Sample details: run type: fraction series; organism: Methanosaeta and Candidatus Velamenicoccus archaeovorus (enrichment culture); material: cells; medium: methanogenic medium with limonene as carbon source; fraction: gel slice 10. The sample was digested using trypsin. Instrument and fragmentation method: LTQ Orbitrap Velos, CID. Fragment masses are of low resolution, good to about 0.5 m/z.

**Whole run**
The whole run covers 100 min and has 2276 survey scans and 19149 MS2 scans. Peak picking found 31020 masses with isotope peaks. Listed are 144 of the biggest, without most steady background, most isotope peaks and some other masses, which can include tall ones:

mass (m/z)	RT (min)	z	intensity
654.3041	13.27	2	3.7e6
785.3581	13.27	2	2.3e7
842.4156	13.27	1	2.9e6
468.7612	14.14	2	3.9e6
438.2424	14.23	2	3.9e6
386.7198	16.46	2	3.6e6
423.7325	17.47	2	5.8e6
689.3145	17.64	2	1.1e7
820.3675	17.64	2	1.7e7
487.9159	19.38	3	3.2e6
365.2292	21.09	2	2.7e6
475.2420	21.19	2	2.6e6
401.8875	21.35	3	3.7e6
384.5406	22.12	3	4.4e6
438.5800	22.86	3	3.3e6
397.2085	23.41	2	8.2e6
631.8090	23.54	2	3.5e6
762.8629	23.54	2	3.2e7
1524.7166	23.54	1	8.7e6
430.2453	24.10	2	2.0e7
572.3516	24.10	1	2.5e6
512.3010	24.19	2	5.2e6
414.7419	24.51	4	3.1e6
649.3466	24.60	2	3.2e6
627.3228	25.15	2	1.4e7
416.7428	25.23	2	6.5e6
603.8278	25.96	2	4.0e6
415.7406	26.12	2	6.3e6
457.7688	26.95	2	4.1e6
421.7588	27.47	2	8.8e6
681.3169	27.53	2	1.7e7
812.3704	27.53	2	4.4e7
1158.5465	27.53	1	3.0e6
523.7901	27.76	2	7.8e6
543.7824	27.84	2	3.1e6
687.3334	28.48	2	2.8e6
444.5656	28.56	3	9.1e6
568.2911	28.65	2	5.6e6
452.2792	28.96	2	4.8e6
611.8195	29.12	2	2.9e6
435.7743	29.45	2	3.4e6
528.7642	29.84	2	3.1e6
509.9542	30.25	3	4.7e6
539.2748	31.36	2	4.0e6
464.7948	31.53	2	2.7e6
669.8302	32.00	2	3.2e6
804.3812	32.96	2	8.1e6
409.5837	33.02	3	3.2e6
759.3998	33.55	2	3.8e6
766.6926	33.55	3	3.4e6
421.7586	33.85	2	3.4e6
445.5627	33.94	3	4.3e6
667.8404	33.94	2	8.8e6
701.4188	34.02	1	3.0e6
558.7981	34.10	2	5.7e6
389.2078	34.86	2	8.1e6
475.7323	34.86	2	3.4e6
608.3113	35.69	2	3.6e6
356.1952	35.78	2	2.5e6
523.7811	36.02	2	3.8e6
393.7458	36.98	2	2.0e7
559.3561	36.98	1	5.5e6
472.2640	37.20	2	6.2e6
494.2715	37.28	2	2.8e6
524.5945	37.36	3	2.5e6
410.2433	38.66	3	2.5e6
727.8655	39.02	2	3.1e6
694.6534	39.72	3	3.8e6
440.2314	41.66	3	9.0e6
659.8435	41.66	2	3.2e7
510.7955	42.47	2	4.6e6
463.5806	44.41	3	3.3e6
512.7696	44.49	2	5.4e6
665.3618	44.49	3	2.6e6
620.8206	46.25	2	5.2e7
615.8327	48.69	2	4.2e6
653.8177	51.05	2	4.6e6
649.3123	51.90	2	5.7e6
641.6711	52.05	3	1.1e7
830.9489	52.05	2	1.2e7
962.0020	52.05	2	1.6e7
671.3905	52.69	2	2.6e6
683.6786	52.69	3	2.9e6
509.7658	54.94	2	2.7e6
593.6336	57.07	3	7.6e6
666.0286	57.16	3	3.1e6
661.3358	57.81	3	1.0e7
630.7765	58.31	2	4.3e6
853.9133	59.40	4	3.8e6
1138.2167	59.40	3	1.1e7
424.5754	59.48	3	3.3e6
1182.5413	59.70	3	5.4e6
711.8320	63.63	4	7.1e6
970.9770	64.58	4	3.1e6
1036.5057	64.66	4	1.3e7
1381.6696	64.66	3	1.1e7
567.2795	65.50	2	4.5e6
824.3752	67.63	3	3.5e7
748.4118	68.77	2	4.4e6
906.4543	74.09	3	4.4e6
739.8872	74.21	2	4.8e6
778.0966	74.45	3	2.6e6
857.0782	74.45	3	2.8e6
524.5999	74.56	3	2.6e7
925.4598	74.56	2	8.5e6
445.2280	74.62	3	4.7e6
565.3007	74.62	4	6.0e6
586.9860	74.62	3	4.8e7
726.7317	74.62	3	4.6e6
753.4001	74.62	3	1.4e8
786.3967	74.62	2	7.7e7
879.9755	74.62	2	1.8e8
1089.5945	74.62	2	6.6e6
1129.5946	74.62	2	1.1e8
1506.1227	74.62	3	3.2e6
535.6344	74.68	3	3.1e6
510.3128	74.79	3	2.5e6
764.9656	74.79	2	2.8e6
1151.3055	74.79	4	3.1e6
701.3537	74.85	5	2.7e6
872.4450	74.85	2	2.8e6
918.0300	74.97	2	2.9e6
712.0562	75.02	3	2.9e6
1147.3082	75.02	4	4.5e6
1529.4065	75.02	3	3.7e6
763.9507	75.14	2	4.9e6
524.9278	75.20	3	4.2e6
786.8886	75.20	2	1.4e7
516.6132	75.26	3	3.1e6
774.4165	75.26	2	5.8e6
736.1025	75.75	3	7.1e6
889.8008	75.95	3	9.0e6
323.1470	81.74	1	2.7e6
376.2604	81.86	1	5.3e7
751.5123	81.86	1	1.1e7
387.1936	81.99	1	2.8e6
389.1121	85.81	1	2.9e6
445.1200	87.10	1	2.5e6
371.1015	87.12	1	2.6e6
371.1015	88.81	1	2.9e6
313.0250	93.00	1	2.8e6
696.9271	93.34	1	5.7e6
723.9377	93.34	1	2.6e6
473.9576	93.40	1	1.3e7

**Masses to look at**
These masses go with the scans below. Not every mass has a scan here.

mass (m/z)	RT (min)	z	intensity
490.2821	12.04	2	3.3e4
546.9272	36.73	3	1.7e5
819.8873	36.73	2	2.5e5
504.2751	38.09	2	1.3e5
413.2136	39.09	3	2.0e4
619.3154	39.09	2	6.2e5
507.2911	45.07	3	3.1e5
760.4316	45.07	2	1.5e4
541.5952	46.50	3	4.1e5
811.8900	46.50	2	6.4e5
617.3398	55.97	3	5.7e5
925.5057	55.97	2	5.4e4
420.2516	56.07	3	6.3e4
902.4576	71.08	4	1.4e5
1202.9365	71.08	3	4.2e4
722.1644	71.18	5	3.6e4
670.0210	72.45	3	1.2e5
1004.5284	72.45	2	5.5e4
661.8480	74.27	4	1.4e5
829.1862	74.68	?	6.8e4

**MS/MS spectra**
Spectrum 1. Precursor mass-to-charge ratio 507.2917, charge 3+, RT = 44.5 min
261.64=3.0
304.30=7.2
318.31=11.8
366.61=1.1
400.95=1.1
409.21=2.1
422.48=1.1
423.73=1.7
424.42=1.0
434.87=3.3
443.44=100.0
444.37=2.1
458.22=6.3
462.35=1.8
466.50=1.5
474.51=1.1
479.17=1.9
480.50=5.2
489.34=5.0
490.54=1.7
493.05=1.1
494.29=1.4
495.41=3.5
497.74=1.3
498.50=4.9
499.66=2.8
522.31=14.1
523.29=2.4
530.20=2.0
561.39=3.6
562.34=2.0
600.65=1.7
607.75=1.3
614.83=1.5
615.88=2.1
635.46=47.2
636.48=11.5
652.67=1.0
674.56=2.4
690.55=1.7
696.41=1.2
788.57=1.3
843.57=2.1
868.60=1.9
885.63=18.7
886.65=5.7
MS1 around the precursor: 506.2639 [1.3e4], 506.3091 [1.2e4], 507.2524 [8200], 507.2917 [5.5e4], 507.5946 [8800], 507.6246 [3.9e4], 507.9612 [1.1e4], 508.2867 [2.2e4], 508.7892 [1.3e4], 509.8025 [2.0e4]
Best hit: RHDLIPNLVESVK - almost certain, 99%
What each peak is: 561.39 = y5 | 674.56 = y6 | 885.63 = y8 | 443.44 = y8++ | 409.21 = b3 | 522.31 = b4 | 261.64 = b4++ | 635.46 = b5 | 318.31 = b5++ | 480.50 = b8++ | 523.29 = b4 isotope | 636.48 = b5 isotope | 886.65 = y8 isotope

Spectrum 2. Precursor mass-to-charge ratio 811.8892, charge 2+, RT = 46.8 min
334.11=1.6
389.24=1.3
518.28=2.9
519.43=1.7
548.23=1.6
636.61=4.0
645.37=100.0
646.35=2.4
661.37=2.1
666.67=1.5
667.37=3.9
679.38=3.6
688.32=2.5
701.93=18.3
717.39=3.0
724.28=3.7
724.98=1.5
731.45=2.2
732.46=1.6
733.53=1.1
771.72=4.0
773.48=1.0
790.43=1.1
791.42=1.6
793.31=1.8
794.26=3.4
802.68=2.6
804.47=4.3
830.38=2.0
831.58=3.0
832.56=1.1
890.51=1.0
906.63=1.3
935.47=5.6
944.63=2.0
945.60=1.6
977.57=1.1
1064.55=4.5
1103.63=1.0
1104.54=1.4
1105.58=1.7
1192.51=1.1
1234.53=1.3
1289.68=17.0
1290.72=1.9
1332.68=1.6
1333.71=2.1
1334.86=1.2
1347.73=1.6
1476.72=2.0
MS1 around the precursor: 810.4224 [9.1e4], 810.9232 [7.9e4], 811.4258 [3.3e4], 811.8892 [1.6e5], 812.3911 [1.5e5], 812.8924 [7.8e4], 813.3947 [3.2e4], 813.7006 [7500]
Best hit: GYLPQEMSAQELEK - almost certain, 99%
What each peak is: 389.24 = y3 | 518.28 = y4 | 646.35 = y5 | 717.39 = y6 | 804.47 = y7 | 935.47 = y8 | 1064.55 = y9 | 1289.68 = y11 | 645.37 = y11++ | 701.93 = y12++ | 688.32 = b6 | 1234.53 = b11 | 1476.72 = b13 | 1290.72 = y11 isotope

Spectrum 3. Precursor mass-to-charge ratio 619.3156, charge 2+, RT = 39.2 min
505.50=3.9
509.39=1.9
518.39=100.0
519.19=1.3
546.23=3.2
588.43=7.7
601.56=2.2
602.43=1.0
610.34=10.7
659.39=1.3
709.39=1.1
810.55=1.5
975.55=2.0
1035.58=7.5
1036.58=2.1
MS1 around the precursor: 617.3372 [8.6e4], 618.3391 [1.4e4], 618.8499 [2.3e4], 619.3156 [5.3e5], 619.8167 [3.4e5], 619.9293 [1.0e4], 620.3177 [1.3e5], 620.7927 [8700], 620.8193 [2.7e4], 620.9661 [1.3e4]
Best hit: TTPGATGFIGMGK - highly likely, 90%
What each peak is: 505.50 = y5 | 1035.58 = y11 | 518.39 = y11++ | 610.34 = prec-H2O++ | 1036.58 = y11 isotope

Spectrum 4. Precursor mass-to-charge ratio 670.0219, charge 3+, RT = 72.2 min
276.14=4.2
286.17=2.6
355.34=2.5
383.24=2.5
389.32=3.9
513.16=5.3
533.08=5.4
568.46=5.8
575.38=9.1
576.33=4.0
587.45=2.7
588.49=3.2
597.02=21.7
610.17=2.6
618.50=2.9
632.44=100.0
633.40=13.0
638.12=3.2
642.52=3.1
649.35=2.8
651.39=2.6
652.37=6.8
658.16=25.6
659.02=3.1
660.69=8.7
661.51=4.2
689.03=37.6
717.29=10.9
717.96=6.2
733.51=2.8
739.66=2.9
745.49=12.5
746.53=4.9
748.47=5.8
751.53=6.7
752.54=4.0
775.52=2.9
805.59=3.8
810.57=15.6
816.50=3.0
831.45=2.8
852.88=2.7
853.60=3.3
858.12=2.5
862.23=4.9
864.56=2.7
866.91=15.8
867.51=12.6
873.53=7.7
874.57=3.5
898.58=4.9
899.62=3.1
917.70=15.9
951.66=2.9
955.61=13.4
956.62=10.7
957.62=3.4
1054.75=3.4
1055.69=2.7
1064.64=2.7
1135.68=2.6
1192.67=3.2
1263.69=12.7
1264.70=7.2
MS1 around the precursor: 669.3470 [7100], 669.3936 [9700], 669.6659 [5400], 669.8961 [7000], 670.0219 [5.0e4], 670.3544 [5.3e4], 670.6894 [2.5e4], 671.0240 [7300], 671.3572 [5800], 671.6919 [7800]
Best hit: VWINPDPELAGALGDAITR - almost certain, 99%
What each peak is: 276.14 = y2 | 389.32 = y3 | 575.38 = y5 | 745.49 = y7 | 816.50 = y8 | 873.53 = y9 | 642.52 = y13++ | 748.47 = y15++ | 862.23 = y17++ | 286.17 = b2 | 1064.64 = b9 | 1135.68 = b10 | 568.46 = b10++ | 1192.67 = b11 | 597.02 = b11++ | 1263.69 = b12 | 689.03 = b13++ | 717.29 = b14++ | 810.57 = b16++ | 866.91 = b17++ | 917.70 = b18++ | 632.44 = y6 or b12++ | 576.33 = y5 isotope | 746.53 = y7 isotope | 874.57 = y9 isotope | 1264.70 = b12 isotope

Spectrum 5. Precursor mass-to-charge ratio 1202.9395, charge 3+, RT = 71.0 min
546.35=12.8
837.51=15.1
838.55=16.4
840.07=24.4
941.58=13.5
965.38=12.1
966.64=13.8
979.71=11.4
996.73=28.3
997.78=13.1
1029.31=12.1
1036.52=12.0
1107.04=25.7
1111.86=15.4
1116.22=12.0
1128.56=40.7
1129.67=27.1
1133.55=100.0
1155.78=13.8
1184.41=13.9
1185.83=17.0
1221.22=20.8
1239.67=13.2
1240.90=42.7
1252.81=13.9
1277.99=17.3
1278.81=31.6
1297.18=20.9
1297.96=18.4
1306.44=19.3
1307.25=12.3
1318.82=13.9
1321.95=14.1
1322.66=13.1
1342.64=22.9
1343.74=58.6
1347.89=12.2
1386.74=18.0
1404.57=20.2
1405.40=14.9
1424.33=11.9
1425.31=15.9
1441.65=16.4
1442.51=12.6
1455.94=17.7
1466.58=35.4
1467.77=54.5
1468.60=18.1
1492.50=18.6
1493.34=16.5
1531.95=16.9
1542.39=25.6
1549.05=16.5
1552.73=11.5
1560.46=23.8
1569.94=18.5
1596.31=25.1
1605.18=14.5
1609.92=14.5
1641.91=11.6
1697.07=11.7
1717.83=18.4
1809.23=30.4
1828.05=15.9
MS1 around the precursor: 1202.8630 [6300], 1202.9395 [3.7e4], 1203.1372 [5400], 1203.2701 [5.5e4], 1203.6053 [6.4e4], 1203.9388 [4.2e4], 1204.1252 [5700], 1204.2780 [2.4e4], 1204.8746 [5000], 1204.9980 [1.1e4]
Best hit: QGAAALITGNVGPNAMQTLSAANIDVYQYQGAGSVR - highly likely, 90%
What each peak is: 546.35 = y6 | 837.51 = y8 | 965.38 = y9 | 1128.56 = y10 | 1342.64 = y12 | 1455.94 = y13 | 1569.94 = y14 | 1277.99 = y24++ | 1306.44 = y25++ | 1441.65 = y28++ | 1605.18 = y31++ | 996.73 = b11 | 1809.23 = b19 | 1133.55 = b24++ | 1321.95 = b27++ | 1552.73 = y14-NH3 | 1318.82 = b15-NH3 | 997.78 = b11 isotope | 1129.67 = y10 isotope

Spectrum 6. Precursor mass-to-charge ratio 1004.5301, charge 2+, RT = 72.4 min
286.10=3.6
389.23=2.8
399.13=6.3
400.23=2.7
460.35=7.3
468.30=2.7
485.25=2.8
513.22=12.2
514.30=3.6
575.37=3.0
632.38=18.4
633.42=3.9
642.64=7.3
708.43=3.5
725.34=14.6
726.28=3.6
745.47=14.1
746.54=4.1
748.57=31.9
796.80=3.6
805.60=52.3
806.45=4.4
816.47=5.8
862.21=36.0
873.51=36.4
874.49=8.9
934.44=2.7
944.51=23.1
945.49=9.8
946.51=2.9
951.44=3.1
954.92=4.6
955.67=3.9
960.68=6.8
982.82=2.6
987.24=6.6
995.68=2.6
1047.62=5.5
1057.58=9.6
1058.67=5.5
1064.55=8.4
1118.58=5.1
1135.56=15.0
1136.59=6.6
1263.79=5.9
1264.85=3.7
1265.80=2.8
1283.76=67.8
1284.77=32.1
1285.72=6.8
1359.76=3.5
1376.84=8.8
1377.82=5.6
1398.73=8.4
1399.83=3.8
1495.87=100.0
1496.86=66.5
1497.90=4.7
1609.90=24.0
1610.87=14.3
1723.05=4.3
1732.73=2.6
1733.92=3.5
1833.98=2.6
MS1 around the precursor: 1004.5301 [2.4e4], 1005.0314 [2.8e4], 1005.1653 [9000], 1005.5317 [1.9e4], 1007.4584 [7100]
The same neutral mass as scan 4, in a different charge state and at about the same time. The peaks in common include that scan's b12, y3, y5, y7, y8, y9, y15++ and y17++.
Best hit: VWINPDPELAGALGDAITR - almost certain, 99%
What each peak is: 389.23 = y3 | 460.35 = y4 | 575.37 = y5 | 632.38 = y6 | 745.47 = y7 | 816.47 = y8 | 873.51 = y9 | 944.51 = y10 | 1057.58 = y11 | 1283.76 = y13 | 1398.73 = y14 | 1495.87 = y15 | 748.57 = y15++ | 1609.90 = y16 | 805.60 = y16++ | 1723.05 = y17 | 862.21 = y17++ | 286.10 = b2 | 399.13 = b3 | 513.22 = b4 | 725.34 = b6 | 951.44 = b8 | 1064.55 = b9 | 1135.56 = b10 | 1263.79 = b12 | 1376.84 = b13 | 1833.98 = b18 | 708.43 = b6-NH3 | 934.44 = b8-NH3 | 1047.62 = b9-NH3 | 1118.58 = b10-NH3 | 1359.76 = b13-NH3 | 485.25 = a4 | 995.68 = prec-H2O++ | 514.30 = b4 isotope | 633.42 = y6 isotope | 726.28 = b6 isotope | 746.54 = y7 isotope | 874.49 = y9 isotope | 945.49 = y10 isotope | 1058.67 = y11 isotope | 1136.59 = b10 isotope | 1264.85 = b12 isotope | 1284.77 = y13 isotope | 1377.82 = b13 isotope | 1399.83 = y14 isotope | 1496.86 = y15 isotope | 1610.87 = y16 isotope

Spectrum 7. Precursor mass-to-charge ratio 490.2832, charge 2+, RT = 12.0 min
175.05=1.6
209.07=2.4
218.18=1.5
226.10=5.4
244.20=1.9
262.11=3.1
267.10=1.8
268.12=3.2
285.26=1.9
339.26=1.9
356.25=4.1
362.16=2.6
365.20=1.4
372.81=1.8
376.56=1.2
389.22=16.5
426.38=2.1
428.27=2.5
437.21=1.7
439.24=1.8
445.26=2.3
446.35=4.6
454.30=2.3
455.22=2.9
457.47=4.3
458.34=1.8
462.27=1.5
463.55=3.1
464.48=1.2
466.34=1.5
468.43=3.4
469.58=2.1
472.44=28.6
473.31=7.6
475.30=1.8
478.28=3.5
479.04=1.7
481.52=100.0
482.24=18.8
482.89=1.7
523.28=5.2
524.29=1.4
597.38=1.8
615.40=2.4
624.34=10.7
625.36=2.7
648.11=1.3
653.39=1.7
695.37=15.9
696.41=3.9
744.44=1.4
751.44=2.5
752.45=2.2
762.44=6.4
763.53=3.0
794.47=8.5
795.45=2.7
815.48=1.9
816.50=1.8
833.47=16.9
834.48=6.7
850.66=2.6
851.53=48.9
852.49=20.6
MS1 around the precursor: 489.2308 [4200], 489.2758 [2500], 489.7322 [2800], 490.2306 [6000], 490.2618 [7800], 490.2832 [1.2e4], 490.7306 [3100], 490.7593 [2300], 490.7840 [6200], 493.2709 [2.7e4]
Best hit: KGVATGTFAK - almost certain, 99%
What each peak is: 523.28 = y5 | 624.34 = y6 | 695.37 = y7 | 794.47 = y8 | 851.53 = y9 | 426.38 = y9++ | 356.25 = b4 | 615.40 = b7 | 762.44 = b8 | 833.47 = b9 | 268.12 = b3-NH3 | 389.22 = y8-H2O++ or y8-NH3++ | 481.52 = prec-H2O++ | 482.24 = prec-NH3++ | 524.29 = y5 isotope | 625.36 = y6 isotope | 696.41 = y7 isotope | 763.53 = b8 isotope | 795.45 = y8 isotope | 852.49 = y9 isotope

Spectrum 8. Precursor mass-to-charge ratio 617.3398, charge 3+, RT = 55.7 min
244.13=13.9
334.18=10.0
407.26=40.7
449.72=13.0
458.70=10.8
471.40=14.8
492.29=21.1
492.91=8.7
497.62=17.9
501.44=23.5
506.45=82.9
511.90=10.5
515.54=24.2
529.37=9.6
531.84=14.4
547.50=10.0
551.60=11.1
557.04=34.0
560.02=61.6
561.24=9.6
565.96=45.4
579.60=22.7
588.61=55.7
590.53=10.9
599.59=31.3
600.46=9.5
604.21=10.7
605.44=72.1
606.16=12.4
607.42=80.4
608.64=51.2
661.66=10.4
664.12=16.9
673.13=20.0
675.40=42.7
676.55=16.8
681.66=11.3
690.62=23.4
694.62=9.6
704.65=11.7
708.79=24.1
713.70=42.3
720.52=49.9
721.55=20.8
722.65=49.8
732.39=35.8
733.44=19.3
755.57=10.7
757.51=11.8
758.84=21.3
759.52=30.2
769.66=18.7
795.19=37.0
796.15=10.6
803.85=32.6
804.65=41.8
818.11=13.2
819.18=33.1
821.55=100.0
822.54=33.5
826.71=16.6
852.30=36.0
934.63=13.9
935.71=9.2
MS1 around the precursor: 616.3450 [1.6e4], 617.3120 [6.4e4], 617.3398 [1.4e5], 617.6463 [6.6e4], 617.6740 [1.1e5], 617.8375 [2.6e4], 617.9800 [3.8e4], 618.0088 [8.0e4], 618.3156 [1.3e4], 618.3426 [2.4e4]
Best hit: NKDLGFGPSITLTVYPK - almost certain, 99%
What each peak is: 244.13 = y2 | 407.26 = y3 | 506.45 = y4 | 607.42 = y5 | 720.52 = y6 | 821.55 = y7 | 934.63 = y8 | 560.02 = y10++ | 588.61 = y11++ | 690.62 = y13++ | 804.65 = y15++ | 471.40 = b4 | 675.40 = b6 | 732.39 = b7 | 515.54 = b10++ | 565.96 = b11++ | 673.13 = b13++ | 722.65 = b14++ | 664.12 = b13-H2O++ | 676.55 = b6 isotope | 721.55 = y6 isotope | 733.44 = b7 isotope | 822.54 = y7 isotope | 935.71 = y8 isotope

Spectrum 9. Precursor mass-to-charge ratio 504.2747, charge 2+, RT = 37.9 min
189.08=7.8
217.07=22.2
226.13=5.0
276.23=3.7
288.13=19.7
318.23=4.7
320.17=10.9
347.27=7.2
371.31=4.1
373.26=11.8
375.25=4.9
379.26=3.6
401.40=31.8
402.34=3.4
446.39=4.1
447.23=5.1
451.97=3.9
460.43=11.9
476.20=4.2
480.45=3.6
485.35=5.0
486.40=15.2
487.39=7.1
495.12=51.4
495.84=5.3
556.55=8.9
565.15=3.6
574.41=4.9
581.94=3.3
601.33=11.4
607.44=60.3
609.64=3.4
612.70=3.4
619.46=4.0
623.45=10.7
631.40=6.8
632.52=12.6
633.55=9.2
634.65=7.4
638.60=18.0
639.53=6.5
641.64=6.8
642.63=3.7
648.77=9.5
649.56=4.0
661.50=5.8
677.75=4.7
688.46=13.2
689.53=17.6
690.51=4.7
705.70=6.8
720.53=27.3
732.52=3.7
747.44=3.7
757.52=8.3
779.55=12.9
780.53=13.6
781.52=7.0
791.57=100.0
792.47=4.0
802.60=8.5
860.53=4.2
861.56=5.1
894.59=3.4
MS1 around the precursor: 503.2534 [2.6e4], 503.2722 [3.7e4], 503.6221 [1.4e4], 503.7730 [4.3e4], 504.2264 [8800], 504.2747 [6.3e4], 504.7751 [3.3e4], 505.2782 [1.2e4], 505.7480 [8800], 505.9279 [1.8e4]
Best hit: SEAIFLAEK - almost certain, 99%
What each peak is: 276.23 = y2 | 347.27 = y3 | 460.43 = y4 | 607.44 = y5 | 720.53 = y6 | 791.57 = y7 | 217.07 = b2 | 288.13 = b3 | 401.40 = b4 | 661.50 = b6 | 732.52 = b7 | 861.56 = b8 | 189.08 = a2 | 373.26 = a4 | 495.12 = prec-H2O++ | 402.34 = b4 isotope | 792.47 = y7 isotope

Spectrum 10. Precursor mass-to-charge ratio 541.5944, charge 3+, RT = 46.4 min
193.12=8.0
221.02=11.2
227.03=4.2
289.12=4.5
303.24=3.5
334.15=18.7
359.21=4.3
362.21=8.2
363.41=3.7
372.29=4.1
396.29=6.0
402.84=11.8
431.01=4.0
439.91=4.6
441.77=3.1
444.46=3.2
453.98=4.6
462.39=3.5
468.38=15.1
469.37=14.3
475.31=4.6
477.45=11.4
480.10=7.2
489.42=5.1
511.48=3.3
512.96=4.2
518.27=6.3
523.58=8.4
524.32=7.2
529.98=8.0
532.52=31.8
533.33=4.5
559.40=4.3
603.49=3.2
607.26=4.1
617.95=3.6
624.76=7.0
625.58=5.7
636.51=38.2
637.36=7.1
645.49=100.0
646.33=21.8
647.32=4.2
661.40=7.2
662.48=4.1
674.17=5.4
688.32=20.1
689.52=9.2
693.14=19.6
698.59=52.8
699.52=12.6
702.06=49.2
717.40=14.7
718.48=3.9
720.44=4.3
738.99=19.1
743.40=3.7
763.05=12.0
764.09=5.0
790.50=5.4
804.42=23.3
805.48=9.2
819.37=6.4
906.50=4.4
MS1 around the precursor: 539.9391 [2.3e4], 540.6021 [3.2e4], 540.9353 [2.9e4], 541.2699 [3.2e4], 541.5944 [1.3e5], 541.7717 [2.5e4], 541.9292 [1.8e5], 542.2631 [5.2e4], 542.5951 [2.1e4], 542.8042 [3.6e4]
The same neutral mass as scan 2, at another charge and at about the same time. Recurring here: that scan's b6, y4, y5, y6, y7, y11++ and y12++.
Best hit: GYLPQEMSAQELEK - almost certain, 99%
What each peak is: 518.27 = y4 | 646.33 = y5 | 717.40 = y6 | 359.21 = y6++ | 804.42 = y7 | 402.84 = y7++ | 468.38 = y8++ | 532.52 = y9++ | 645.49 = y11++ | 702.06 = y12++ | 221.02 = b2 | 334.15 = b3 | 559.40 = b5 | 688.32 = b6 | 819.37 = b7 | 906.50 = b8 | 738.99 = b13++ | 636.51 = y11-H2O++ | 193.12 = a2 | 647.32 = y5 isotope | 689.52 = b6 isotope | 718.48 = y6 isotope | 805.48 = y7 isotope

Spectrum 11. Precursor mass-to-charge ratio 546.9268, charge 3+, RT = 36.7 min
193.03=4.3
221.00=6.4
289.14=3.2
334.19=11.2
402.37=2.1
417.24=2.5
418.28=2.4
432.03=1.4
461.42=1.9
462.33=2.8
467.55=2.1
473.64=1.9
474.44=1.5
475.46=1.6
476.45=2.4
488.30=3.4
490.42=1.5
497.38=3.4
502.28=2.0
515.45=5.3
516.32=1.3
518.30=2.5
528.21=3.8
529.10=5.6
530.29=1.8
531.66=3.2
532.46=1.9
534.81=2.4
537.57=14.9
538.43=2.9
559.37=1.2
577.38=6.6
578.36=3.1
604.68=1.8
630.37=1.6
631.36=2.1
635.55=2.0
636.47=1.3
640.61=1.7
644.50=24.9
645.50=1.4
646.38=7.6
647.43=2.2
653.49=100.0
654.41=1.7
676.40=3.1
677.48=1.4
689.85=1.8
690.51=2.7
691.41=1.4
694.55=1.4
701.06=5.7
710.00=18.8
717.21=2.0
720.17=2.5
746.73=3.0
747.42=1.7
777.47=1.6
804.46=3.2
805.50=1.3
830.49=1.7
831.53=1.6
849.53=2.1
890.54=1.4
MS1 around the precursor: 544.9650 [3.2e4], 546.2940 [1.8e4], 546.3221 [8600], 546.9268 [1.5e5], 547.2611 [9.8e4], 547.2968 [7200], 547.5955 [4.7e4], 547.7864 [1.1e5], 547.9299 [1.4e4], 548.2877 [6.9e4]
Against scan 2, the neutral mass is about 15.99 Da heavier. Recurring here: that scan's y4, y5 and y7. Shifted by that mass, divided by the ion's charge: scan 2's y11++ to 653.49, y12++ to 710.00.
Best hit: GYLPQEM(ox)SAQELEK - almost certain, 99%
What each peak is: 518.30 = y4 | 646.38 = y5 | 804.46 = y7 | 476.45 = y8++ | 653.49 = y11++ | 710.00 = y12++ | 221.00 = b2 | 334.19 = b3 | 497.38 = b9++ | 644.50 = y11-H2O++ | 193.03 = a2 | 647.43 = y5 isotope | 805.50 = y7 isotope

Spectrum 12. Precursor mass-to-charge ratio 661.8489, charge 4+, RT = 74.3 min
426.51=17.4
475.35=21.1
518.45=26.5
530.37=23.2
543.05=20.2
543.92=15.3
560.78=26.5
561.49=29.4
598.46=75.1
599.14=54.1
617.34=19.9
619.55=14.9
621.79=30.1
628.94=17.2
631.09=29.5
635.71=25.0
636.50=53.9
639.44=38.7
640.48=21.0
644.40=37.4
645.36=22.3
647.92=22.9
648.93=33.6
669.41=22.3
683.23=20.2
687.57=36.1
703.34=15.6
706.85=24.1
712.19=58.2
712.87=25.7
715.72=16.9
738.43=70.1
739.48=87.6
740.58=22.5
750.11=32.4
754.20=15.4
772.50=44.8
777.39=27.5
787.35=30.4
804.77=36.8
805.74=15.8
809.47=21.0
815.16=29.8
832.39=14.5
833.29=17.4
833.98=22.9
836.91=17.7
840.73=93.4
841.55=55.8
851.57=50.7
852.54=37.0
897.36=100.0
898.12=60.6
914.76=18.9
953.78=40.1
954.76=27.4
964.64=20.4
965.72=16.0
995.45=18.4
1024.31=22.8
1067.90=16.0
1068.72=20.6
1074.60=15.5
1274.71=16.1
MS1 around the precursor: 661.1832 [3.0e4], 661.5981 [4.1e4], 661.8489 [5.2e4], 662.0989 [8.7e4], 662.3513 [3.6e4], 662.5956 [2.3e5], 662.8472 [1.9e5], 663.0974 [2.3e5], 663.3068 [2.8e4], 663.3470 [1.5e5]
Best hit: LPDRDDIQMPIQEQLIVELYSK selected as M+1 - highly likely, 90%
What each peak is: 639.44 = y5 | 738.43 = y6 | 851.57 = y7 | 426.51 = y7++ | 964.64 = y8 | 1024.31 = y17++ | 543.05 = b9++ | 647.92 = b11++ | 712.19 = b12++ | 840.73 = b14++ | 897.36 = b15++ | 953.78 = b16++ | 1067.90 = b18++ | 640.48 = y5 isotope | 965.72 = y8 isotope

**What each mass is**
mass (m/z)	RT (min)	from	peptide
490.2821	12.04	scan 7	KGVATGTFAK
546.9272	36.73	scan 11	GYLPQEM(ox)SAQELEK
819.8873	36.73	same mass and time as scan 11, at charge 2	GYLPQEM(ox)SAQELEK
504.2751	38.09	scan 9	SEAIFLAEK
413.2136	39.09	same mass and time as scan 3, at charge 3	TTPGATGFIGMGK
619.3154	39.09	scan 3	TTPGATGFIGMGK
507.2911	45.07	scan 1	RHDLIPNLVESVK
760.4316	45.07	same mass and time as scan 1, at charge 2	RHDLIPNLVESVK
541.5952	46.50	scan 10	GYLPQEMSAQELEK
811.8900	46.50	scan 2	GYLPQEMSAQELEK
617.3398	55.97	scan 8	NKDLGFGPSITLTVYPK
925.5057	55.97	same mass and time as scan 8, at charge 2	NKDLGFGPSITLTVYPK
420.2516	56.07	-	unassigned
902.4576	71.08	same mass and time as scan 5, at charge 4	QGAAALITGNVGPNAMQTLSAANIDVYQYQGAGSVR
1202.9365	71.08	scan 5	QGAAALITGNVGPNAMQTLSAANIDVYQYQGAGSVR
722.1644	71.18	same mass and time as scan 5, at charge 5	QGAAALITGNVGPNAMQTLSAANIDVYQYQGAGSVR
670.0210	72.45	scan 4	VWINPDPELAGALGDAITR
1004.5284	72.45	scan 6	VWINPDPELAGALGDAITR
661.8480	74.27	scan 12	LPDRDDIQMPIQEQLIVELYSK selected as M+1
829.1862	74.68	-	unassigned